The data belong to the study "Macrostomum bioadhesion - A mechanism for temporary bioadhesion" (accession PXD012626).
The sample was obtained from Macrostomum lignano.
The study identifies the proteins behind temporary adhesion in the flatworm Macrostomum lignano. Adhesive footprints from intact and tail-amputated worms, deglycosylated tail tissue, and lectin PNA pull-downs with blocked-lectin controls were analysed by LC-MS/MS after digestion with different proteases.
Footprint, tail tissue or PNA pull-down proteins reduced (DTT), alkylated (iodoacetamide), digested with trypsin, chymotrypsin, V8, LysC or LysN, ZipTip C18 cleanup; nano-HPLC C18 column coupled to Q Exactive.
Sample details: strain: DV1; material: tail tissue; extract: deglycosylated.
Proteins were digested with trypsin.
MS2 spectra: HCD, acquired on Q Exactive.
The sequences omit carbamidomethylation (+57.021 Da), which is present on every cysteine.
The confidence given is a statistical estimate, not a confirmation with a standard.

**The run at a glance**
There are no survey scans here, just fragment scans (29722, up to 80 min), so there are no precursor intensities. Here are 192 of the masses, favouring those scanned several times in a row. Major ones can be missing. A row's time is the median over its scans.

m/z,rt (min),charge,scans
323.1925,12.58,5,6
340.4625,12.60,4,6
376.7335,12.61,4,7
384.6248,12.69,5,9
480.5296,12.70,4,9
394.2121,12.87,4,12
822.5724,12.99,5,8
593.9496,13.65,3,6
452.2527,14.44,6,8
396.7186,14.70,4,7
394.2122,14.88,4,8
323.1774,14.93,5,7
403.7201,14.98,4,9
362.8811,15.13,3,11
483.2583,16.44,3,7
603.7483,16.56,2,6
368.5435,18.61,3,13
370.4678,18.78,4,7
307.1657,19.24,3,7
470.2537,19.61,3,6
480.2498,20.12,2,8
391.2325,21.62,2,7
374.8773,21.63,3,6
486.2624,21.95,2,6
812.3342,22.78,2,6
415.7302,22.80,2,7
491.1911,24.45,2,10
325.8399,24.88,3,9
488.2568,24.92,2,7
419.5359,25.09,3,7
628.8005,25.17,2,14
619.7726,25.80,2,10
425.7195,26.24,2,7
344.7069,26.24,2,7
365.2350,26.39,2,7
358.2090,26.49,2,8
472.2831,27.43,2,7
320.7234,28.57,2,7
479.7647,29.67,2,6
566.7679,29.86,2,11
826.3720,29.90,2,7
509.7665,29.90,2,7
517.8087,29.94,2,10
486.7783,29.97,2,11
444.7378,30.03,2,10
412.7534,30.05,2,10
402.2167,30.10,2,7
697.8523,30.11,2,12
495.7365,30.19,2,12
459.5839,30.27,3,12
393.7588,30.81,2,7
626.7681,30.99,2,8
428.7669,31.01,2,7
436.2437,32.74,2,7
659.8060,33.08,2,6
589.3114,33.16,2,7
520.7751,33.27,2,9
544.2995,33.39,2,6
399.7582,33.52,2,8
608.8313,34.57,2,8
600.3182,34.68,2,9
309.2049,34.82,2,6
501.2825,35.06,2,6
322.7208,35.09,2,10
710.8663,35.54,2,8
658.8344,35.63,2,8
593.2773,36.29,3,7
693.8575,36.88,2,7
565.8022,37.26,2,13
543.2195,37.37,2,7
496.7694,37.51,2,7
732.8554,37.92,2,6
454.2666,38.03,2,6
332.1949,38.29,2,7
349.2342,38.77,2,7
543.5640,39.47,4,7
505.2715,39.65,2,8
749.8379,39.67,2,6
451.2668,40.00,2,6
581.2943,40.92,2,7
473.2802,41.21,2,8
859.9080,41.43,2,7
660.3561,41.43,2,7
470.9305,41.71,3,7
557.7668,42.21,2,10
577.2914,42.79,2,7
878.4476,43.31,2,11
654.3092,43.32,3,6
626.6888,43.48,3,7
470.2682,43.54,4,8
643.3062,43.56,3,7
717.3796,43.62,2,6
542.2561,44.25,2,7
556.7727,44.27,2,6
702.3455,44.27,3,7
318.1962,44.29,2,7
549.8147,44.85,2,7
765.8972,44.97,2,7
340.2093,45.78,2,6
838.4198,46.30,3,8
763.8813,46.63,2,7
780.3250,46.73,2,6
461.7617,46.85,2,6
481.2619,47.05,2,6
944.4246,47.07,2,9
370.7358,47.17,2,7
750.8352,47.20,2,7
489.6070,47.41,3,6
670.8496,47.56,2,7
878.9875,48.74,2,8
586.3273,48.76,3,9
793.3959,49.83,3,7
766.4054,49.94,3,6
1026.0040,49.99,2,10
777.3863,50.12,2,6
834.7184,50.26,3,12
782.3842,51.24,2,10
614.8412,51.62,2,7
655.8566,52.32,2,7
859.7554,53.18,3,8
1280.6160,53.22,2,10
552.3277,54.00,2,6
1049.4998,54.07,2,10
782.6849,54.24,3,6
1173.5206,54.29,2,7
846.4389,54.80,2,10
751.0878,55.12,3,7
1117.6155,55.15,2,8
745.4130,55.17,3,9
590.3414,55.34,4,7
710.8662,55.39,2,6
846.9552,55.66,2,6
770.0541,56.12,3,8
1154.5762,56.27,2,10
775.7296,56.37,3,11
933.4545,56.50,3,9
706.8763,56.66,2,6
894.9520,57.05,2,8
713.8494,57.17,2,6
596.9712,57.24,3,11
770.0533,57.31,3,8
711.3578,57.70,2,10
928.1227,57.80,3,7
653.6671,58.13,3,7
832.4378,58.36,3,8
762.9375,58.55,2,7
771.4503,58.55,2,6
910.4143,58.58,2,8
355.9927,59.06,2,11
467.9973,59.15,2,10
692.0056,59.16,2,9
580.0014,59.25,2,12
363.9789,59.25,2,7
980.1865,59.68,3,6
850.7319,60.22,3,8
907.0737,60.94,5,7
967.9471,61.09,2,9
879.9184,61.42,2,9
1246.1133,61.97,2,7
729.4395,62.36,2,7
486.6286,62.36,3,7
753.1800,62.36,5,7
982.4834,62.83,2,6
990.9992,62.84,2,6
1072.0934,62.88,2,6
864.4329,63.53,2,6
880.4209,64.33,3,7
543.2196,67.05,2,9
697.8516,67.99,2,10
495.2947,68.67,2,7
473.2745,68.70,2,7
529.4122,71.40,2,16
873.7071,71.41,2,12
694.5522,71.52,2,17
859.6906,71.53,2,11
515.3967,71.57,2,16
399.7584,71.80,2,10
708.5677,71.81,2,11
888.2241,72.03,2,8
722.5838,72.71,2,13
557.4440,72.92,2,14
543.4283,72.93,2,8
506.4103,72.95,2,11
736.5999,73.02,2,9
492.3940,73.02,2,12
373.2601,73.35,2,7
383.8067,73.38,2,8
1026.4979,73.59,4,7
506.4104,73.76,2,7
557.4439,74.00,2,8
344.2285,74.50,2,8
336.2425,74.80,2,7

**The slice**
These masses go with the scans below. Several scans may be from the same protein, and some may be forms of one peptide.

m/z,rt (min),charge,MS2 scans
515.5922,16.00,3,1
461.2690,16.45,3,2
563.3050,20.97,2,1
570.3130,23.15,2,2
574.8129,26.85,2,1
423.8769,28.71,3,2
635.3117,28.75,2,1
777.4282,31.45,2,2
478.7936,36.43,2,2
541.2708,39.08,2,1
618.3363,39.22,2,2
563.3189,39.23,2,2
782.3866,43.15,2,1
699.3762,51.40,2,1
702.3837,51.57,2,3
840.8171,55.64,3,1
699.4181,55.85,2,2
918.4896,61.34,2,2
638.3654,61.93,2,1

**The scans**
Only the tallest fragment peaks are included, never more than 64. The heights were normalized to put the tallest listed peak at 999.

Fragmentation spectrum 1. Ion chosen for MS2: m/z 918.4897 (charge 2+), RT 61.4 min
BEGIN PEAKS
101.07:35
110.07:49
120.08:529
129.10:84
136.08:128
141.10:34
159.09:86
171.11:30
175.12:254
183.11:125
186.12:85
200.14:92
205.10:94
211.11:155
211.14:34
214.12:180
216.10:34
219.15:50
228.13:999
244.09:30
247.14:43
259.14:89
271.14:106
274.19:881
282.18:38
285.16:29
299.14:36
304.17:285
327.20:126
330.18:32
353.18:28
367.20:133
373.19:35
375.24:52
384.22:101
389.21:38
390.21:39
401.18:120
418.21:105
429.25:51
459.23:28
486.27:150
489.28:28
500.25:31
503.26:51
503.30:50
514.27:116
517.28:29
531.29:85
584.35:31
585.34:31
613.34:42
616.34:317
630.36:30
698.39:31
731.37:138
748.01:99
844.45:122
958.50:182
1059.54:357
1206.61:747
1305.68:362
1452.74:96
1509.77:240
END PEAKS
First choice: LNVGFVFTNLDLNDVR
Posterior probability: 99%
Labelled peaks:
- 228.13: b2
- 274.19: y2
- 1206.61: y10
- 120.08: immonium F
- 1305.68: y11
- 1059.54: y9
- 616.34: y5
- 304.17: VGF internal
- 175.12: y1
- 1509.77: y13
- 958.50: y8
- 214.12: NV internal
- 211.11: b2-NH3
- 731.37: y6
- 367.20: b4-NH3
- 327.20: b3
- 844.45: y7
- 514.27: b5-NH3
- 271.14: NVG internal
- 418.21: NVGF internal
- 384.22: b4
- 1452.74: y12
- 205.10: GF internal
- 200.14: a2
- 186.12: NV-CO internal
- 531.29: b5
- 503.26: y4
- 503.30: a5
- 219.15: FV-CO internal
- 247.14: FV internal
- 613.34: b6-NH3
- 389.21: y3
- 216.10: TN internal
- 630.36: b6

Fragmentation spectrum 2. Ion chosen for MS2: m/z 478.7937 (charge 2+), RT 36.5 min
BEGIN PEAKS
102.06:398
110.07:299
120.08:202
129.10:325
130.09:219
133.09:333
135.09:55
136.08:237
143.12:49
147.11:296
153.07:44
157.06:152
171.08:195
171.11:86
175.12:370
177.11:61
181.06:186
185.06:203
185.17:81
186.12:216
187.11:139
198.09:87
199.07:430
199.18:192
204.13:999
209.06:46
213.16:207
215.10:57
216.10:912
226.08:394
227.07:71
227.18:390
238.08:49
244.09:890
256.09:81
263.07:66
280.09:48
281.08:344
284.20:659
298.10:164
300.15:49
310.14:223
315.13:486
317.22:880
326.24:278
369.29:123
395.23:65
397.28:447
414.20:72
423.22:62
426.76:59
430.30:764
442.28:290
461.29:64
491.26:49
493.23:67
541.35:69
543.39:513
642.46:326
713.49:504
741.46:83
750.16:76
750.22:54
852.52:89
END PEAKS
First choice: NEAVILIGK
Posterior probability: 99%
Labelled peaks:
- 204.13: y2
- 216.10: a2
- 244.09: b2
- 317.22: y3
- 430.30: y4
- 284.20: AVI internal
- 543.39: y5
- 713.49: y7
- 315.13: b3
- 397.28: AVIL internal
- 102.06: immonium E
- 226.08: b2-H2O
- 227.18: IL internal
- 642.46: y6
- 129.10: y1-H2O
- 147.11: y1
- 326.24: VIL internal
- 130.09: y1-NH3
- 186.12: y2-H2O
- 213.16: VI internal
- 199.18: IL-CO internal
- 298.10: b3-NH3
- 187.11: y2-NH3
- 171.11: AV internal
- 185.17: VI-CO internal
- 414.20: b4
- 227.07: b2-NH3
- 300.15: EAV internal
- 143.12: AV-CO internal

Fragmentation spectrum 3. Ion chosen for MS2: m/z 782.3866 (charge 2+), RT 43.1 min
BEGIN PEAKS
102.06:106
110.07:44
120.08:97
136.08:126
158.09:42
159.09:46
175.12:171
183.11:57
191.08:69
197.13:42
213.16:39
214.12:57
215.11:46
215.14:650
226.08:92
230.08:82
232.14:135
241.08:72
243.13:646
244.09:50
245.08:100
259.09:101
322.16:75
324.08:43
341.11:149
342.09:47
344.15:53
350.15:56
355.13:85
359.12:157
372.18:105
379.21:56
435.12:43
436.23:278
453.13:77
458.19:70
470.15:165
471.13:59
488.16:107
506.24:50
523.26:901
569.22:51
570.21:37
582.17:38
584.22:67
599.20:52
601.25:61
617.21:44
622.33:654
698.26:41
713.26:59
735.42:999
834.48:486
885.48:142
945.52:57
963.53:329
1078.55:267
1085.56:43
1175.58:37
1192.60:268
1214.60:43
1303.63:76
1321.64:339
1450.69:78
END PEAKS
First choice: IEENDEVLVSGFGR
Posterior probability: 99%
Labelled peaks:
- 735.42: y7
- 523.26: y5
- 622.33: y6
- 215.14: a2
- 243.13: b2
- 834.48: y8
- 1321.64: y12
- 963.53: y9
- 436.23: y4
- 1192.60: y11
- 1078.55: y10
- 175.12: y1
- 359.12: END internal
- 341.11: END-H2O internal
- 232.14: y2
- 488.16: EEND internal
- 102.06: immonium E
- 372.18: b3
- 259.09: EE internal
- 245.08: DE internal
- 120.08: immonium F
- 226.08: EN-H2O internal
- 230.08: ND internal
- 1450.69: y13
- 1303.63: y12-H2O
- 241.08: EE-H2O internal
- 458.19: NDEV internal
- 584.22: b5-NH3
- 601.25: b5
- 713.26: b6-NH3
- 945.52: y9-H2O
- 379.21: y3
- 344.15: DEV internal
- 244.09: EN internal
- 506.24: y5-NH3
- 215.11: y2-NH3
- 158.09: y1-NH3
- 213.16: VL internal
- 1175.58: y11-NH3

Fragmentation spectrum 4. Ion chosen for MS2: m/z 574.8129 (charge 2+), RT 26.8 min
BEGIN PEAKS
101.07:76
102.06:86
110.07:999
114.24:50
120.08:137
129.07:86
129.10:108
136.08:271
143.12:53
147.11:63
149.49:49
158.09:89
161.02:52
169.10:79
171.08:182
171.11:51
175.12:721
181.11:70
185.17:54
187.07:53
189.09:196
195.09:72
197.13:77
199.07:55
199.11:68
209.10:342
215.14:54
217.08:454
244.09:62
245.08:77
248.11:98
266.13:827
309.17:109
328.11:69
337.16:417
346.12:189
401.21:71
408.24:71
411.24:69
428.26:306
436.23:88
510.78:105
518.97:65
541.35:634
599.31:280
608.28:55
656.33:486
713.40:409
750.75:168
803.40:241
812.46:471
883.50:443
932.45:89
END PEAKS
First choice: AGHAVGDIPGVR
Posterior probability: 99%
Labelled peaks:
- 110.07: immonium H
- 266.13: b3
- 175.12: y1
- 541.35: y5
- 812.46: y8
- 883.50: y9
- 337.16: b4
- 713.40: y7
- 209.10: HA internal
- 428.26: y4
- 309.17: a4
- 510.78: y10^2+
- 248.11: b3-H2O
- 158.09: y1-NH3
- 436.23: b5
- 129.07: b2
- 101.07: a2
- 195.09: GH internal
- 408.24: a5
- 181.11: HA-CO internal
- 411.24: y4-NH3
- 608.28: b7
- 143.12: AV-CO internal
- 171.11: AV internal

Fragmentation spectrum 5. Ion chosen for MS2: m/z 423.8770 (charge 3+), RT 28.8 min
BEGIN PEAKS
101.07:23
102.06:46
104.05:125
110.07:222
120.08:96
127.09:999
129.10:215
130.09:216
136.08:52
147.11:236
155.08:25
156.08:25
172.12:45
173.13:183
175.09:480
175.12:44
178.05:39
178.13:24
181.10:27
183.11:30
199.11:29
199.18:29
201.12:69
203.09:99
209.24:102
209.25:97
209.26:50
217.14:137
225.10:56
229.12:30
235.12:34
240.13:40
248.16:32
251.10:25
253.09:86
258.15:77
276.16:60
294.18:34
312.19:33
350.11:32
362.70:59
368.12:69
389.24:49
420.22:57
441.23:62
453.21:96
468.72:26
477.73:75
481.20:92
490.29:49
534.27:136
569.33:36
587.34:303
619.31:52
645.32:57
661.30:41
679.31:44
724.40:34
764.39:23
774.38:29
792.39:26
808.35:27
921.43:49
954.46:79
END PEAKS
First choice: AMLDDHPTLEK
Posterior probability: 99%
Labelled peaks:
- 175.09: a2
- 587.34: y5
- 147.11: y1
- 110.07: immonium H
- 130.09: y1-NH3
- 129.10: y1-H2O
- 534.27: y9^2+
- 104.05: immonium M
- 203.09: b2
- 481.20: LDDH internal
- 253.09: DH internal
- 954.46: y8
- 258.15: y2-H2O
- 477.73: y8^2+
- 201.12: LD-CO internal
- 368.12: DDH internal
- 441.23: PTLE internal
- 276.16: y2
- 362.70: y6^2+
- 420.22: y7^2+
- 225.10: DH-CO internal
- 490.29: y4
- 389.24: y3
- 102.06: immonium E
- 569.33: y5-H2O
- 724.40: y6
- 235.12: HP internal
- 294.18: PTL-H2O internal
- 312.19: PTL internal
- 229.12: LD internal
- 199.11: PT internal
- 181.10: PT-H2O internal
- 468.72: y8-H2O^2+

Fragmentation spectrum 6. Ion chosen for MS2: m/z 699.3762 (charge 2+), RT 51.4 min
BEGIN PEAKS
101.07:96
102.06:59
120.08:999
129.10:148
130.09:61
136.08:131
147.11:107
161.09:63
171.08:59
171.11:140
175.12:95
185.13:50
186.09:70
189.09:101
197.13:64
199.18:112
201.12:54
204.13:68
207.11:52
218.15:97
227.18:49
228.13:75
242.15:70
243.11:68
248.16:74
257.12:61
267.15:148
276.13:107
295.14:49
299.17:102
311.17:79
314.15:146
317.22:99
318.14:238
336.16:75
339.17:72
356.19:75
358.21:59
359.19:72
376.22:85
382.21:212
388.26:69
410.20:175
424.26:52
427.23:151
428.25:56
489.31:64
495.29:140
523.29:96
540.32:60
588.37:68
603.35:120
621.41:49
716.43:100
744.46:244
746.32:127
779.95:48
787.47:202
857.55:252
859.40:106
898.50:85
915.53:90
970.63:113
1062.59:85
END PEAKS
First choice: TSFFQALNIQTK
Posterior probability: 99%
Labelled peaks:
- 120.08: immonium F
- 318.14: b3-H2O
- 787.47: y7
- 129.10: y1-H2O
- 603.35: y5
- 147.11: y1
- 299.17: ALN internal
- 189.09: b2
- 716.43: y6
- 523.29: y9-NH3^2+
- 101.07: immonium Q
- 915.53: y8
- 376.22: y3
- 898.50: y8-NH3
- 1062.59: y9
- 336.16: b3
- 248.16: y2
- 359.19: y3-NH3
- 489.31: y4
- 161.09: a2
- 130.09: y1-NH3
- 358.21: y3-H2O
- 171.08: b2-H2O
Probable co-eluting peptide: LGANAILGVSLAVAK, charge 2, m/z 698.93; its peaks: b2 171.11, y2 218.15, b3 242.15, y3 317.22, b4 356.19, y4 388.26, b5 427.23, b6 540.32, y6 588.37, y8 744.46, y9 857.55, y10 970.63

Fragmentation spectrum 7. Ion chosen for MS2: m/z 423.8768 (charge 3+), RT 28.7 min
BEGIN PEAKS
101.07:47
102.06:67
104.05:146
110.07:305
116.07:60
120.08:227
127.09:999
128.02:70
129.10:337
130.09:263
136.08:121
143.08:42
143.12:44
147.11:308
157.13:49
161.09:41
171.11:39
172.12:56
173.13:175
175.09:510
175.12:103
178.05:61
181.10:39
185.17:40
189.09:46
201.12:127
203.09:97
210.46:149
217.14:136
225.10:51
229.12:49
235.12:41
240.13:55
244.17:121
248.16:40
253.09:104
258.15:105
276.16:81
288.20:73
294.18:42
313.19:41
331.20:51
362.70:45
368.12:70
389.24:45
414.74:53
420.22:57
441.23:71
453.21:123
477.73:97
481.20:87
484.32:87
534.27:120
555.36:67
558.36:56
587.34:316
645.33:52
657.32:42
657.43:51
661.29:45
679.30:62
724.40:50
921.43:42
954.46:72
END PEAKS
The same precursor as scan 5 and at about the same time. Recurring here: that scan's y3, y5, y6, y6^2+, y7^2+, y8, y8^2+ and y9^2+.
First choice: AMLDDHPTLEK
Posterior probability: 99%
Labelled peaks:
- 175.09: a2
- 129.10: y1-H2O
- 587.34: y5
- 147.11: y1
- 110.07: immonium H
- 130.09: y1-NH3
- 104.05: immonium M
- 534.27: y9^2+
- 258.15: y2-H2O
- 477.73: y8^2+
- 203.09: b2
- 481.20: LDDH internal
- 276.16: y2
- 954.46: y8
- 441.23: PTLE internal
- 368.12: DDH internal
- 102.06: immonium E
- 420.22: y7^2+
- 724.40: y6
- 389.24: y3
- 362.70: y6^2+

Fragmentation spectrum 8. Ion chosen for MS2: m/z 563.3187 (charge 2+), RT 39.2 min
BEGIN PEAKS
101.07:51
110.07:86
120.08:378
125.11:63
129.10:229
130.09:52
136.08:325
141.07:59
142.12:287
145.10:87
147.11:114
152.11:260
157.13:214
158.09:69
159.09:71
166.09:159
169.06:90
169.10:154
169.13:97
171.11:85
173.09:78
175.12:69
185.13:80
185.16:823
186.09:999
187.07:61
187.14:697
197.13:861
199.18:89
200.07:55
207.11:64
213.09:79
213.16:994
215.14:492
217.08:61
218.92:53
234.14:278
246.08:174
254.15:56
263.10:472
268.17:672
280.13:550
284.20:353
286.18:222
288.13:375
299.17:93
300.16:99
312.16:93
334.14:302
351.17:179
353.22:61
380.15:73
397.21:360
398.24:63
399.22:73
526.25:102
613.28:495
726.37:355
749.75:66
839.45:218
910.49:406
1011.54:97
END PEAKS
First choice: LTALLSEYSK isolated at M+1
Posterior probability: 99%
Labelled peaks:
- 197.13: b2-H2O
- 187.14: a2
- 268.17: b3-H2O
- 613.28: y5
- 215.14: b2
- 910.49: y8
- 397.21: y3
- 726.37: y6
- 136.08: immonium Y
- 234.14: y2
- 129.10: y1-H2O
- 286.18: b3
- 839.45: y7
- 147.11: y1
- 526.25: y4
- 1011.54: y9
- 380.15: SEY internal
- 130.09: y1-NH3

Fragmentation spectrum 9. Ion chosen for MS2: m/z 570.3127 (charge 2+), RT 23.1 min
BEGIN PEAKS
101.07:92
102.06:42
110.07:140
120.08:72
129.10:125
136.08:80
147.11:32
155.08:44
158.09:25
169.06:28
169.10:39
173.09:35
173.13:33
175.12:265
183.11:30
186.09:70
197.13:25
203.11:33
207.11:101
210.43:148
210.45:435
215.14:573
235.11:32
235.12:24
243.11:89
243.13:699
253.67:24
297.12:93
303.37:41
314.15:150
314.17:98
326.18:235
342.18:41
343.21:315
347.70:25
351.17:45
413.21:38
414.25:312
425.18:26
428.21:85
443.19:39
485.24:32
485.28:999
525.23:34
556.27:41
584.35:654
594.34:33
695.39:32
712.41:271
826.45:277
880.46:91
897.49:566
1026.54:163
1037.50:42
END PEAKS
First choice: IEANQVAAPAR
Posterior probability: 99%
Labelled peaks:
- 485.28: y5
- 243.13: b2
- 584.35: y6
- 215.14: a2
- 897.49: y9
- 343.21: y3
- 414.25: y4
- 826.45: y8
- 712.41: y7
- 175.12: y1
- 326.18: y3-NH3
- 1026.54: y10
- 314.15: ANQ internal
- 314.17: b3
- 101.07: immonium Q
- 880.46: y9-NH3
- 243.11: NQ internal
- 428.21: b4
- 186.09: AN internal
- 102.06: immonium E
- 342.18: NQV internal
- 556.27: b5
- 443.19: EANQ internal
- 169.10: AP internal
- 413.21: ANQV internal
- 695.39: y7-NH3
- 158.09: y1-NH3

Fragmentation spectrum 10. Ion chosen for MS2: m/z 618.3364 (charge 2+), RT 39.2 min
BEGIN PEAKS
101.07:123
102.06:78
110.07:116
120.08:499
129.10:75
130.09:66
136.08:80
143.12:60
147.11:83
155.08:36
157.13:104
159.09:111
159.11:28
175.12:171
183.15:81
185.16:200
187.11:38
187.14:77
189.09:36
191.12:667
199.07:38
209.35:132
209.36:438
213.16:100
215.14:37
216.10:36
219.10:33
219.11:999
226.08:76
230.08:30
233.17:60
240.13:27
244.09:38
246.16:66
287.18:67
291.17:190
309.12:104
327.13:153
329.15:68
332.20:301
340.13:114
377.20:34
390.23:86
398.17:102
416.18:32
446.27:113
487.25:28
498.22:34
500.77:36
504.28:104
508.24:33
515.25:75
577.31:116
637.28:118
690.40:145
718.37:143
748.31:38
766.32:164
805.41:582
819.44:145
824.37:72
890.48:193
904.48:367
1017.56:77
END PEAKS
First choice: AFIVSVDNVGSK
Posterior probability: 99%
Labelled peaks:
- 219.11: b2
- 191.12: a2
- 805.41: y8
- 120.08: immonium F
- 904.48: y9
- 332.20: b3
- 185.16: IV-CO internal
- 291.17: y3
- 718.37: y7
- 504.28: y5
- 213.16: IV internal
- 390.23: y4
- 147.11: y1
- 1017.56: y10
- 129.10: y1-H2O
- 329.15: VDN internal
- 130.09: y1-NH3
- 187.11: VS internal
- 500.77: y10-NH3^2+
- 416.18: SVDN internal
- 230.08: DN internal
- 487.25: y5-NH3
- 159.11: VS-CO internal

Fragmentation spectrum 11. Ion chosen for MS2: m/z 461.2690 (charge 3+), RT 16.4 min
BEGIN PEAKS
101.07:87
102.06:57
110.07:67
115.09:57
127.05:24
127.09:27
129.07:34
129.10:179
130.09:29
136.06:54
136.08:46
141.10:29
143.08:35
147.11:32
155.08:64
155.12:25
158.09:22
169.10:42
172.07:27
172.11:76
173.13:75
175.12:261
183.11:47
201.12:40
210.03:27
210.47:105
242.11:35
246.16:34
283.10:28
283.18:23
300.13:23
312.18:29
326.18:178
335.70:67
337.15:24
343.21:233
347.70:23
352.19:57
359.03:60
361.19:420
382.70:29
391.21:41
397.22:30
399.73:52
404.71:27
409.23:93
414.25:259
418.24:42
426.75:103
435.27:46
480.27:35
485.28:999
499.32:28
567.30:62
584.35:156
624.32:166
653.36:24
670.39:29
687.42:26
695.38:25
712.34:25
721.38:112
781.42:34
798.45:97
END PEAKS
First choice: KKIEGNQVAAPAR
Posterior probability: 99%
Labelled peaks:
- 485.28: y5
- 175.12: y1
- 414.25: y4
- 343.21: y3
- 129.10: b2^2+
- 326.18: y3-NH3
- 584.35: y6
- 798.45: b7
- 101.07: immonium Q
- 172.11: y3^2+
- 335.70: b6^2+
- 115.09: AA-CO internal
- 102.06: immonium E
- 399.73: b7^2+
- 169.10: AP internal
- 391.21: b7-NH3^2+
- 143.08: AA internal
- 246.16: y2
- 781.42: b7-NH3
- 397.22: y4-NH3
- 141.10: AP-CO internal
- 670.39: b6
- 499.32: b4
- 172.07: GN internal
- 695.38: y7-NH3
- 653.36: b6-NH3
- 300.13: GNQ internal
- 158.09: y1-NH3

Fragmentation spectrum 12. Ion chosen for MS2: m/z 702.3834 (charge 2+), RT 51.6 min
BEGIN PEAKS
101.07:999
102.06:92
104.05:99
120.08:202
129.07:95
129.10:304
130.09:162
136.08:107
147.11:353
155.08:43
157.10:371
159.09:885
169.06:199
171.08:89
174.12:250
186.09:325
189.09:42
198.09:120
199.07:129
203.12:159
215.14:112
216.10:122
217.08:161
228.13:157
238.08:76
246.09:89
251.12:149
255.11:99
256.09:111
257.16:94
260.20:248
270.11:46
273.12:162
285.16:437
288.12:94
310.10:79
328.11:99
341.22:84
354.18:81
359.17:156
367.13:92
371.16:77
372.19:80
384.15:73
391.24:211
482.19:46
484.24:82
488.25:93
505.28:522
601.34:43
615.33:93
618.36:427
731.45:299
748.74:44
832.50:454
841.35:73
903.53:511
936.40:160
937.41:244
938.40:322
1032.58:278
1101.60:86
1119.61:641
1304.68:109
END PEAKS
First choice: VGQSEATLLNMLK
Posterior probability: 99%
Labelled peaks:
- 101.07: immonium Q
- 1119.61: y10
- 505.28: y4
- 903.53: y8
- 832.50: y7
- 285.16: b3
- 618.36: y5
- 157.10: b2
- 147.11: y1
- 186.09: GQ internal
- 129.10: a2
- 731.45: y6
- 1032.58: y9
- 260.20: y2
- 391.24: y3
- 273.12: GQS internal
- 130.09: y1-NH3
- 217.08: SE internal
- 228.13: LN internal
- 359.17: LNM internal
- 199.07: SE-H2O internal
- 216.10: QS internal
- 198.09: QS-H2O internal
- 215.14: TL internal
- 1304.68: y12
- 255.11: GQS-H2O internal
- 104.05: immonium M
- 288.12: SEA internal
- 257.16: a3
- 488.25: y4-NH3
- 615.33: y11-H2O^2+
- 102.06: immonium E
- 246.09: NM internal
- 1101.60: y10-H2O
- 341.22: LLN internal
- 354.18: b4-H2O
- 372.19: b4
- 270.11: SEA-H2O internal
- 601.34: y5-NH3
- 189.09: SE-CO internal

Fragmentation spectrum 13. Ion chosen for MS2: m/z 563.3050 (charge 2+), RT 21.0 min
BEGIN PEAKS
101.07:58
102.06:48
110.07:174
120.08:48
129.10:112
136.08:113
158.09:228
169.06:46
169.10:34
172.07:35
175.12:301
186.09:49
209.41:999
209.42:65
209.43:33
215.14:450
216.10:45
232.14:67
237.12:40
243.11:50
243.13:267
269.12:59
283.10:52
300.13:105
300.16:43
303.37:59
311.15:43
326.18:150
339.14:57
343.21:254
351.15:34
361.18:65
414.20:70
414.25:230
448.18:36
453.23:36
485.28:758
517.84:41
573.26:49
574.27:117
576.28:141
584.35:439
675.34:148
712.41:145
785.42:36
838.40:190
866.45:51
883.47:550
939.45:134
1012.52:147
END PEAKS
Relative to scan 11, the neutral mass is about 256.19 Da lighter. Shared peaks include that scan's y1, y3, y4, y5 and y6. Shifted by that mass: that scan's b4 to 243.13 (b2 here), b6 to 414.20 (b4 here).
First choice: IEGNQVAAPAR
Posterior probability: 99%
Labelled peaks:
- 485.28: y5
- 883.47: y9
- 215.14: a2
- 584.35: y6
- 175.12: y1
- 243.13: b2
- 343.21: y3
- 414.25: y4
- 158.09: y1-NH3
- 326.18: y3-NH3
- 1012.52: y10
- 712.41: y7
- 300.13: GNQ internal
- 414.20: b4
- 101.07: immonium Q
- 866.45: y9-NH3
- 243.11: NQ internal
- 102.06: immonium E
- 300.16: b3
- 172.07: GN internal
- 169.10: AP internal

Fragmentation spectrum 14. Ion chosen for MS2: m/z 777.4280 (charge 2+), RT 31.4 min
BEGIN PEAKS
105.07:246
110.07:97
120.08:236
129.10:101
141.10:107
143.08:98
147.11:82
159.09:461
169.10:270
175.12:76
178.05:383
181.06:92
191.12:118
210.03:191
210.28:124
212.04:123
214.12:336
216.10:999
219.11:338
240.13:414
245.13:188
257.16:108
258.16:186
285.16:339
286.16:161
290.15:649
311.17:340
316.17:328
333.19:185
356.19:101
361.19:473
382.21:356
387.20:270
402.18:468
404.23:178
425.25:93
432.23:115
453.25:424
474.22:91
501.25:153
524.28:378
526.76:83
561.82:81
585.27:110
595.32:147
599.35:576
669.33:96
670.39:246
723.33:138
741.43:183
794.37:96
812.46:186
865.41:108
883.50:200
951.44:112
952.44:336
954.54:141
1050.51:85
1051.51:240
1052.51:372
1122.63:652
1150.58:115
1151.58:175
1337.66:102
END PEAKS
First choice: FAAAAPAAAAAAPAAAAAK
Posterior probability: 99%
Labelled peaks:
- 1122.63: y14
- 290.15: b3
- 599.35: y7
- 361.19: b4
- 453.25: PAAAAA internal
- 240.13: AAP internal
- 382.21: PAAAA internal
- 311.17: AAAP internal
- 285.16: AAAA internal
- 219.11: b2
- 214.12: AAA internal
- 670.39: y8
- 120.08: immonium F
- 883.50: y11
- 812.46: y10
- 333.19: a4
- 741.43: y9
- 404.23: a5
- 954.54: y12
- 191.12: a2
- 432.23: b5
- 129.10: y1-H2O
- 147.11: y1
- 561.82: y14^2+

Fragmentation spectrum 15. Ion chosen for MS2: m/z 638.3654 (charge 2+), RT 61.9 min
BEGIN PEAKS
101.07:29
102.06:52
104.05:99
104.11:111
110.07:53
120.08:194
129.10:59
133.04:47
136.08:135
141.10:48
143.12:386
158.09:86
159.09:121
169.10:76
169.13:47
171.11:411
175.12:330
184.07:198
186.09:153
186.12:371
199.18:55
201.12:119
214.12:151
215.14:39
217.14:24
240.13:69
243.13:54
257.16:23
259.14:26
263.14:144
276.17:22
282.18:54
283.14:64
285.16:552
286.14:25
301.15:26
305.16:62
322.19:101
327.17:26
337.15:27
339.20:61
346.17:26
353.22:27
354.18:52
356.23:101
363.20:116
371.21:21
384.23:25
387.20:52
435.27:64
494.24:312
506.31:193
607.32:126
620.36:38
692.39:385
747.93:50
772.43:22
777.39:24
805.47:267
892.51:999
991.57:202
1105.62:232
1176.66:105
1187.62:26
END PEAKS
First choice: VANVSLWALFR
Posterior probability: 99%
Labelled peaks:
- 892.51: y7
- 285.16: b3
- 171.11: b2
- 143.12: a2
- 692.39: y5
- 186.12: NV-CO internal
- 175.12: y1
- 805.47: y6
- 1105.62: y9
- 991.57: y8
- 120.08: immonium F
- 506.31: y4
- 186.09: AN internal
- 214.12: NV internal
- 159.09: immonium W
- 201.12: SL internal
- 1176.66: y10
- 322.19: y2
- 356.23: a4
- 158.09: y1-NH3
- 435.27: y3
- 283.14: NVS-H2O internal
- 305.16: y2-NH3
- 387.20: SLW internal
- 301.15: NVS internal
- 384.23: b4
- 257.16: a3
- 371.21: LWA internal

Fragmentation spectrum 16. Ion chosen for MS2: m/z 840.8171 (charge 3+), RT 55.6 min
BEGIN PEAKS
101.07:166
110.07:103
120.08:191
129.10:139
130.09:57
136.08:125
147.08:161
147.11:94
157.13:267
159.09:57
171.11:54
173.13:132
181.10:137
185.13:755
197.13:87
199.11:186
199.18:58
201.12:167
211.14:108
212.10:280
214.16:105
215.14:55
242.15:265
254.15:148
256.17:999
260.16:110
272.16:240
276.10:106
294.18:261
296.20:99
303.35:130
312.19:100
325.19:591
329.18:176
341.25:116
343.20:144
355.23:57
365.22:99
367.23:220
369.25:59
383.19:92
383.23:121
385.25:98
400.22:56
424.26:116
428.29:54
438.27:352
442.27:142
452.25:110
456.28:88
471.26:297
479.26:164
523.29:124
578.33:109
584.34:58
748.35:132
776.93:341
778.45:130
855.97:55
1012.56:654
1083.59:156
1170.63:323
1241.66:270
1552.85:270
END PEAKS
First choice: IAALSLQLGTPTLASAPHSIVNAFK
Posterior probability: 90%
Labelled peaks:
- 256.17: b3
- 185.13: b2
- 1012.56: y9
- 438.27: b5-H2O
- 776.93: y15^2+
- 1170.63: y11
- 1552.85: y15
- 1241.66: y12
- 157.13: a2
- 242.15: LQ internal
- 294.18: y2
- 272.16: ALS internal
- 120.08: immonium F
- 199.11: TP internal
- 329.18: SLQ internal
- 201.12: LS internal
- 101.07: immonium Q
- 479.26: y4
- 1083.59: y10
- 254.15: ALS-H2O internal
- 343.20: AALS internal
- 442.27: LSLQ internal
- 129.10: y1-H2O
- 181.10: TP-H2O internal
- 173.13: LS-CO internal
- 778.45: y7
- 383.23: PTLA internal
- 341.25: a4
- 578.33: y5
- 214.16: LQ-CO internal
- 110.07: immonium H
- 312.19: PTL internal
- 365.22: y3
- 385.25: ALSL internal
- 147.11: y1
- 456.28: b5
- 197.13: TL-H2O internal
- 369.25: b4
- 355.23: LQL internal
- 130.09: y1-NH3
- 400.22: QLGT internal
- 855.97: y17^2+
- 215.14: TL internal
- 428.29: a5
- 171.11: LG internal

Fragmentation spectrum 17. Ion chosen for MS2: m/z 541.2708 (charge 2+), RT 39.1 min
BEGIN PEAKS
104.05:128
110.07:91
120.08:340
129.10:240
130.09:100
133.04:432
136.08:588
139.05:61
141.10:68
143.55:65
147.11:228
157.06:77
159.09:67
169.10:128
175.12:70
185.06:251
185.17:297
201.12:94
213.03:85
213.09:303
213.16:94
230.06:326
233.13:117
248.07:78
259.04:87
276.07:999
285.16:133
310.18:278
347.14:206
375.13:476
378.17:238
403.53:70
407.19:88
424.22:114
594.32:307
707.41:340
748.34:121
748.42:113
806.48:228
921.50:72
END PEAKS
First choice: DCVNLYAVK
Posterior probability: 45%
Runners-up: none of these [55%]
Labelled peaks:
- 276.07: b2
- 136.08: immonium Y
- 375.13: b3
- 133.04: immonium C(cam)
- 707.41: y6
- 129.10: y1-H2O
- 147.11: y1
- 806.48: y7
- 347.14: a3
- 130.09: y1-NH3
- 248.07: a2

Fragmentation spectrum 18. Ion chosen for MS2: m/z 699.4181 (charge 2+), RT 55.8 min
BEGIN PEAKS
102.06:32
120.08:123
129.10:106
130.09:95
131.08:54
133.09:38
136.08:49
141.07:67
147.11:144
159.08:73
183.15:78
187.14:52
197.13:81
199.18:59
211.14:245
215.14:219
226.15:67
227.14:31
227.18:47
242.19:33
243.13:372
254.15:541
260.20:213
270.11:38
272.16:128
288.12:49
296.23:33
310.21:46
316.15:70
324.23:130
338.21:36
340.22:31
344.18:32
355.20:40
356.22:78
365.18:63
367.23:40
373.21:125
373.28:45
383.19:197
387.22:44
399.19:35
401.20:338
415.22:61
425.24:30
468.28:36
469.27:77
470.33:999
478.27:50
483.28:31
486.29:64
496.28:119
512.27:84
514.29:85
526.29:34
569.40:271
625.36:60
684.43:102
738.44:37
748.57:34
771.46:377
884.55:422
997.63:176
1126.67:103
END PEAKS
First choice: GTIEILSDVPLIK
Posterior probability: 99%
Labelled peaks:
- 470.33: y4
- 254.15: b3-H2O
- 884.55: y8
- 771.46: y7
- 243.13: IE internal
- 401.20: b4
- 569.40: y5
- 211.14: PL internal
- 215.14: TI internal
- 260.20: y2
- 383.19: b4-H2O
- 997.63: y9
- 147.11: y1
- 324.23: PLI internal
- 272.16: b3
- 373.21: a4
- 496.28: b5-H2O
- 129.10: y1-H2O
- 1126.67: y10
- 684.43: y6
- 130.09: y1-NH3
- 514.29: b5
- 197.13: VP internal
- 356.22: IEI internal
- 183.15: PL-CO internal
- 159.08: b2
- 316.15: LSD internal
- 141.07: b2-H2O
- 486.29: a5
- 415.22: LSDV internal
- 199.18: IL-CO internal
- 131.08: a2
- 187.14: TI-CO internal
- 227.18: IL internal
- 310.21: VPL internal
- 373.28: y3
- 338.21: IEI-H2O internal
- 399.19: SDVP internal
- 242.19: y2-H2O
- 344.18: TIE internal
- 102.06: immonium E
- 425.24: DVPL internal

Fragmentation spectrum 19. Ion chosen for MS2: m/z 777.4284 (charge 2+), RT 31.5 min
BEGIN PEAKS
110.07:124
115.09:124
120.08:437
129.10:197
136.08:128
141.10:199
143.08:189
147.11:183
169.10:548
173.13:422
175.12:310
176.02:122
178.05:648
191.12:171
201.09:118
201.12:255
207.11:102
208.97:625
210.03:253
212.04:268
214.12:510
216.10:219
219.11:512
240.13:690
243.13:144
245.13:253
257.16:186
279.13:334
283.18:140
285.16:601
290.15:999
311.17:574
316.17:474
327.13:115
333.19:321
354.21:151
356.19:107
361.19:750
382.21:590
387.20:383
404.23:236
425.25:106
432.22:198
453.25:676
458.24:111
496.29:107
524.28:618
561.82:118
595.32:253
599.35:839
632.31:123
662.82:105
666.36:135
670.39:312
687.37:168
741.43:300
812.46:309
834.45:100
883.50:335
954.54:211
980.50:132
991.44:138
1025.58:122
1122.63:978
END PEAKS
Same precursor as scan 14 and at about the same time. The peaks in common include scan 14's y7, y8, y9, y10, y11, y12, y14 and y14^2+.
First choice: FAAAAPAAAAAAPAAAAAK
Posterior probability: 99%
Labelled peaks:
- 290.15: b3
- 1122.63: y14
- 599.35: y7
- 361.19: b4
- 240.13: AAP internal
- 453.25: PAAAAA internal
- 285.16: AAAA internal
- 382.21: PAAAA internal
- 311.17: AAAP internal
- 219.11: b2
- 214.12: AAA internal
- 120.08: immonium F
- 883.50: y11
- 333.19: a4
- 670.39: y8
- 812.46: y10
- 741.43: y9
- 201.12: y2-NH3
- 404.23: a5
- 954.54: y12
- 432.22: b5
- 129.10: y1-H2O
- 147.11: y1
- 191.12: a2
- 1025.58: y13
- 561.82: y14^2+

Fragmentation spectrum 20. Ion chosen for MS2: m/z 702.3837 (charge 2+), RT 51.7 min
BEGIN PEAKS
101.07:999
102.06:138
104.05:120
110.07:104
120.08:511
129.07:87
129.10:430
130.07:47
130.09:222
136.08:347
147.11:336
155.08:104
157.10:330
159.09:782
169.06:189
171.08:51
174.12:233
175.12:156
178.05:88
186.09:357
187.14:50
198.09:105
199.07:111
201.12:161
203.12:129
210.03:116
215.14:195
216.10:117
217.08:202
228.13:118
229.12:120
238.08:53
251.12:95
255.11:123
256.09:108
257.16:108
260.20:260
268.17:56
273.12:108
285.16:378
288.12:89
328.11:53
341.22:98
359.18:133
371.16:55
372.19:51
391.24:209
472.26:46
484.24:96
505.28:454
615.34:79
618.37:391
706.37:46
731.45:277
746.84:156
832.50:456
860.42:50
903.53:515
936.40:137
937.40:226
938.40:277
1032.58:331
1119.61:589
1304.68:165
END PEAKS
The same precursor as scan 12 and at about the same time. Shared peaks include scan 12's y4, y5, y6, y7, y8, y9, y10 and y12.
First choice: VGQSEATLLNMLK
Posterior probability: 99%
Labelled peaks:
- 101.07: immonium Q
- 1119.61: y10
- 903.53: y8
- 832.50: y7
- 505.28: y4
- 129.10: a2
- 618.37: y5
- 285.16: b3
- 186.09: GQ internal
- 147.11: y1
- 1032.58: y9
- 157.10: b2
- 731.45: y6
- 260.20: y2
- 130.09: y1-NH3
- 391.24: y3
- 217.08: SE internal
- 215.14: TL internal
- 1304.68: y12
- 102.06: immonium E
- 359.18: LNM internal
- 255.11: GQS-H2O internal
- 104.05: immonium M
- 228.13: LN internal
- 216.10: QS internal
- 199.07: SE-H2O internal
- 257.16: a3
- 273.12: GQS internal
- 198.09: QS-H2O internal
- 341.22: LLN internal
- 288.12: SEA internal
- 615.34: y11-H2O^2+
- 372.19: b4
- 187.14: TL-CO internal
- 472.26: LLNM internal

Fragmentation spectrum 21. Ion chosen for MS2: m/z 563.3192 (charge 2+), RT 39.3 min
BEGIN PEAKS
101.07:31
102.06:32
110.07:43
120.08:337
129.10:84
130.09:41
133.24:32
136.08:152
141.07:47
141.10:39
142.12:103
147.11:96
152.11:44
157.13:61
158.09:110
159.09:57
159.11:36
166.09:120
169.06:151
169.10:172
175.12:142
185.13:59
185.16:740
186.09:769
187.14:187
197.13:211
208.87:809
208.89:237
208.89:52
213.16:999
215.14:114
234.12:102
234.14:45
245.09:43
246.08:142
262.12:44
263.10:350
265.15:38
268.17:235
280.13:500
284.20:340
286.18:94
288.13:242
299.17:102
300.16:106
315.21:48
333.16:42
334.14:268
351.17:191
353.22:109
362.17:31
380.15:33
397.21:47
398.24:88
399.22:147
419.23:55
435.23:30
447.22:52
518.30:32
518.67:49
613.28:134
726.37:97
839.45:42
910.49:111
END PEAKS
First choice: LTALLSEYSK isolated at M+1
Posterior probability: 90%
Labelled peaks:
- 268.17: b3-H2O
- 197.13: b2-H2O
- 187.14: a2
- 136.08: immonium Y
- 613.28: y5
- 215.14: b2
- 910.49: y8
- 726.37: y6
- 147.11: y1
- 286.18: b3
- 129.10: y1-H2O
- 397.21: y3
- 234.14: y2
- 839.45: y7
- 130.09: y1-NH3
- 102.06: immonium E

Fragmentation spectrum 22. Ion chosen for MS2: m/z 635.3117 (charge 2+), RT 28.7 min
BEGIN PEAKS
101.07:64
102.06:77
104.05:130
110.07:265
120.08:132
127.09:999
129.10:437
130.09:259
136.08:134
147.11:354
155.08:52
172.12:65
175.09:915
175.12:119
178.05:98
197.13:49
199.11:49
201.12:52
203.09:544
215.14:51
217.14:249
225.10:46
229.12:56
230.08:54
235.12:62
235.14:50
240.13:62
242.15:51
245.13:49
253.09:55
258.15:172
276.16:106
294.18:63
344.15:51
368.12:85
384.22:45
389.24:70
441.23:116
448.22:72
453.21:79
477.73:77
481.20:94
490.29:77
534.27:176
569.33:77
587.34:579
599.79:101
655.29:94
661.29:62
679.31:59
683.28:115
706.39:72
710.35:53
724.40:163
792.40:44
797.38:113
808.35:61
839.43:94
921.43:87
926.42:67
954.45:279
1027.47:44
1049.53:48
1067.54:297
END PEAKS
Same neutral mass as scan 7, in a different charge state and at about the same time. The peaks in common include scan 7's y1, y2, y3, y5, y6, y8, y8^2+ and y9^2+.
First choice: AMLDDHPTLEK
Posterior probability: 99%
Labelled peaks:
- 175.09: a2
- 587.34: y5
- 203.09: b2
- 129.10: y1-H2O
- 147.11: y1
- 1067.54: y9
- 954.45: y8
- 110.07: immonium H
- 130.09: y1-NH3
- 217.14: ML-CO internal
- 534.27: y9^2+
- 258.15: y2-H2O
- 724.40: y6
- 104.05: immonium M
- 441.23: PTLE internal
- 683.28: b6
- 276.16: y2
- 599.79: y10^2+
- 655.29: a6
- 481.20: LDDH internal
- 839.43: y7
- 368.12: DDH internal
- 569.33: y5-H2O
- 102.06: immonium E
- 477.73: y8^2+
- 490.29: y4
- 706.39: y6-H2O
- 389.24: y3
- 235.12: HP internal
- 229.12: LD internal
- 253.09: DH internal
- 201.12: LD-CO internal
- 344.15: LDD internal
- 215.14: TL internal
- 197.13: TL-H2O internal
- 199.11: PT internal
- 245.13: ML internal
- 1049.53: y9-H2O
- 225.10: DH-CO internal

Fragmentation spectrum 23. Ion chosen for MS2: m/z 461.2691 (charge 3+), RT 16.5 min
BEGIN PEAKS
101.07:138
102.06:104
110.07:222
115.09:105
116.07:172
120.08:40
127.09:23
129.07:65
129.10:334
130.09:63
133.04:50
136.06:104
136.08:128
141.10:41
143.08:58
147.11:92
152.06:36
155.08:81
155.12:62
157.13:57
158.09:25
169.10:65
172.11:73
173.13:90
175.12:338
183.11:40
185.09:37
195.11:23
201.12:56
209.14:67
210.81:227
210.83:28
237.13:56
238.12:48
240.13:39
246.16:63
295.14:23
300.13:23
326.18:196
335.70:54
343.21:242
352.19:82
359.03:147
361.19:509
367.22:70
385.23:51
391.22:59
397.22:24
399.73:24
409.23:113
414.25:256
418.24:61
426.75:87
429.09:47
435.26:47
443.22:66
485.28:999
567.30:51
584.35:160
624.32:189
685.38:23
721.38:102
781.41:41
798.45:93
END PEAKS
The same precursor as scan 11 and at about the same time. Recurring here: scan 11's b7^2+, y1, y2, y3, y3^2+, y4, y5 and y6.
First choice: KKIEGNQVAAPAR
Posterior probability: 99%
Labelled peaks:
- 485.28: y5
- 175.12: y1
- 129.10: b2^2+
- 414.25: y4
- 343.21: y3
- 326.18: y3-NH3
- 584.35: y6
- 101.07: immonium Q
- 115.09: AA-CO internal
- 102.06: immonium E
- 798.45: b7
- 172.11: y3^2+
- 169.10: AP internal
- 246.16: y2
- 391.22: b7-NH3^2+
- 143.08: AA internal
- 335.70: b6^2+
- 781.41: b7-NH3
- 141.10: AP-CO internal
- 240.13: AAP internal
- 158.09: y1-NH3
- 397.22: y4-NH3
- 399.73: b7^2+
- 300.13: GNQ internal

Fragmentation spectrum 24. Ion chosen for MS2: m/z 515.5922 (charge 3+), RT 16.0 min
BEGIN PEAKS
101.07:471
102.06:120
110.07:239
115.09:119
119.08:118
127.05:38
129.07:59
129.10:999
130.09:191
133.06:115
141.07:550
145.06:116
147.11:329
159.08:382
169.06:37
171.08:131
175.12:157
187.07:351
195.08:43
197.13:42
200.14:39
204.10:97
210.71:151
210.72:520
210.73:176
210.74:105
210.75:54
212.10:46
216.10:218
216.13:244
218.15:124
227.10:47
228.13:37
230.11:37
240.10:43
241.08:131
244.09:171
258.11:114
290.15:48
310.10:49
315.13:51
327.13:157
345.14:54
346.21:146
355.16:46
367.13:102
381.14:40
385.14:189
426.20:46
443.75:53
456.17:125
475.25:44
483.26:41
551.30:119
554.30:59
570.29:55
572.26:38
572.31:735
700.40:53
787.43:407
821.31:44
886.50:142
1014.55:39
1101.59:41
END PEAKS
First choice: ADQESGAVSKPEGAAK
Posterior probability: 99%
Labelled peaks:
- 129.10: y1-H2O
- 572.31: y6
- 101.07: immonium Q
- 787.43: y8
- 159.08: a2
- 187.07: b2
- 147.11: y1
- 216.10: SGA internal
- 130.09: y1-NH3
- 327.13: QES-H2O internal
- 346.21: y4
- 886.50: y9
- 218.15: y2
- 102.06: immonium E
- 551.30: y12^2+
- 258.11: EGA internal
- 554.30: y6-H2O
- 345.14: QES internal
- 443.75: y9^2+
- 700.40: y7
- 315.13: b3
- 426.20: PEGAA internal
- 355.16: PEGA internal
- 475.25: y5
- 240.10: EGA-H2O internal
- 1101.59: y12
- 200.14: y2-H2O
- 1014.55: y11
- 169.06: b2-H2O
- 228.13: GAV internal

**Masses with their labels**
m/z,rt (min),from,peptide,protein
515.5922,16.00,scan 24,ADQESGAVSKPEGAAK,Calponin-homology (CH) domain-containing protein (A0A1I8GY79)
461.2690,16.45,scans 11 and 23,KKIEGNQVAAPAR,a variant or close relative of 60S acidic ribosomal protein P0 (A0A1I8IMU8)
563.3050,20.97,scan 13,IEGNQVAAPAR,a variant or close relative of 60S acidic ribosomal protein P0 (A0A1I8IMU8)
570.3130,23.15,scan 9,IEANQVAAPAR,60S acidic ribosomal protein P0 (A0A1I8IMU8)
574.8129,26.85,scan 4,AGHAVGDIPGVR,Small ribosomal subunit protein uS12 (A0A1I8J964)
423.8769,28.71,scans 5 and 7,AMLDDHPTLEK,60S acidic ribosomal protein P0 (A0A1I8IMU8)
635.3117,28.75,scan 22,AMLDDHPTLEK,60S acidic ribosomal protein P0 (A0A1I8IMU8)
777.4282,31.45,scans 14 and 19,FAAAAPAAAAAAPAAAAAK,60S acidic ribosomal protein P0 (A0A1I8IMU8)
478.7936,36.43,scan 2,NEAVILIGK,60S acidic ribosomal protein P0 (A0A1I8IMU8)
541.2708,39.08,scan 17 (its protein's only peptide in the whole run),DCVNLYAVK (only a guess),"Amiloride-sensitive sodium channel (A0A267G058), if the peptide is right (rests on one peptide)"
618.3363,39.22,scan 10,AFIVSVDNVGSK,60S acidic ribosomal protein P0 (A0A1I8IMU8)
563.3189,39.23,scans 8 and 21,LTALLSEYSK isolated at M+1,a variant or close relative of 60S acidic ribosomal protein P0 (A0A1I8IMU8)
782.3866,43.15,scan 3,IEENDEVLVSGFGR,Small ribosomal subunit protein uS12 (A0A1I8J964)
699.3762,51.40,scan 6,TSFFQALNIQTK,60S acidic ribosomal protein P0 (A0A1I8IMU8)
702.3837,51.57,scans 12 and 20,VGQSEATLLNMLK,60S acidic ribosomal protein P0 (A0A1I8IMU8)
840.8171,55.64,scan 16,IAALSLQLGTPTLASAPHSIVNAFK,60S acidic ribosomal protein P0 (A0A1I8IMU8)
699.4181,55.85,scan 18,GTIEILSDVPLIK,60S acidic ribosomal protein P0 (A0A1I8IMU8)
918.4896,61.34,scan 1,LNVGFVFTNLDLNDVR,60S acidic ribosomal protein P0 (A0A1I8IMU8)
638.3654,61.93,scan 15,VANVSLWALFR,Small ribosomal subunit protein uS12 (A0A1I8J964)

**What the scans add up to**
- Scans 1, 2, 5, 6, 7, 8, 9, 10, 11, 12, 13, 14, 16, 18, 19, 20, 21, 22 and 23: 13 peptides of 60S acidic ribosomal protein P0 (A0A1I8IMU8) or of its close relatives.
- Scans 3, 4 and 15: 3 peptides of Small ribosomal subunit protein uS12 (A0A1I8J964). These scans cover residues 128-153 and 159-169 of its 177 residues.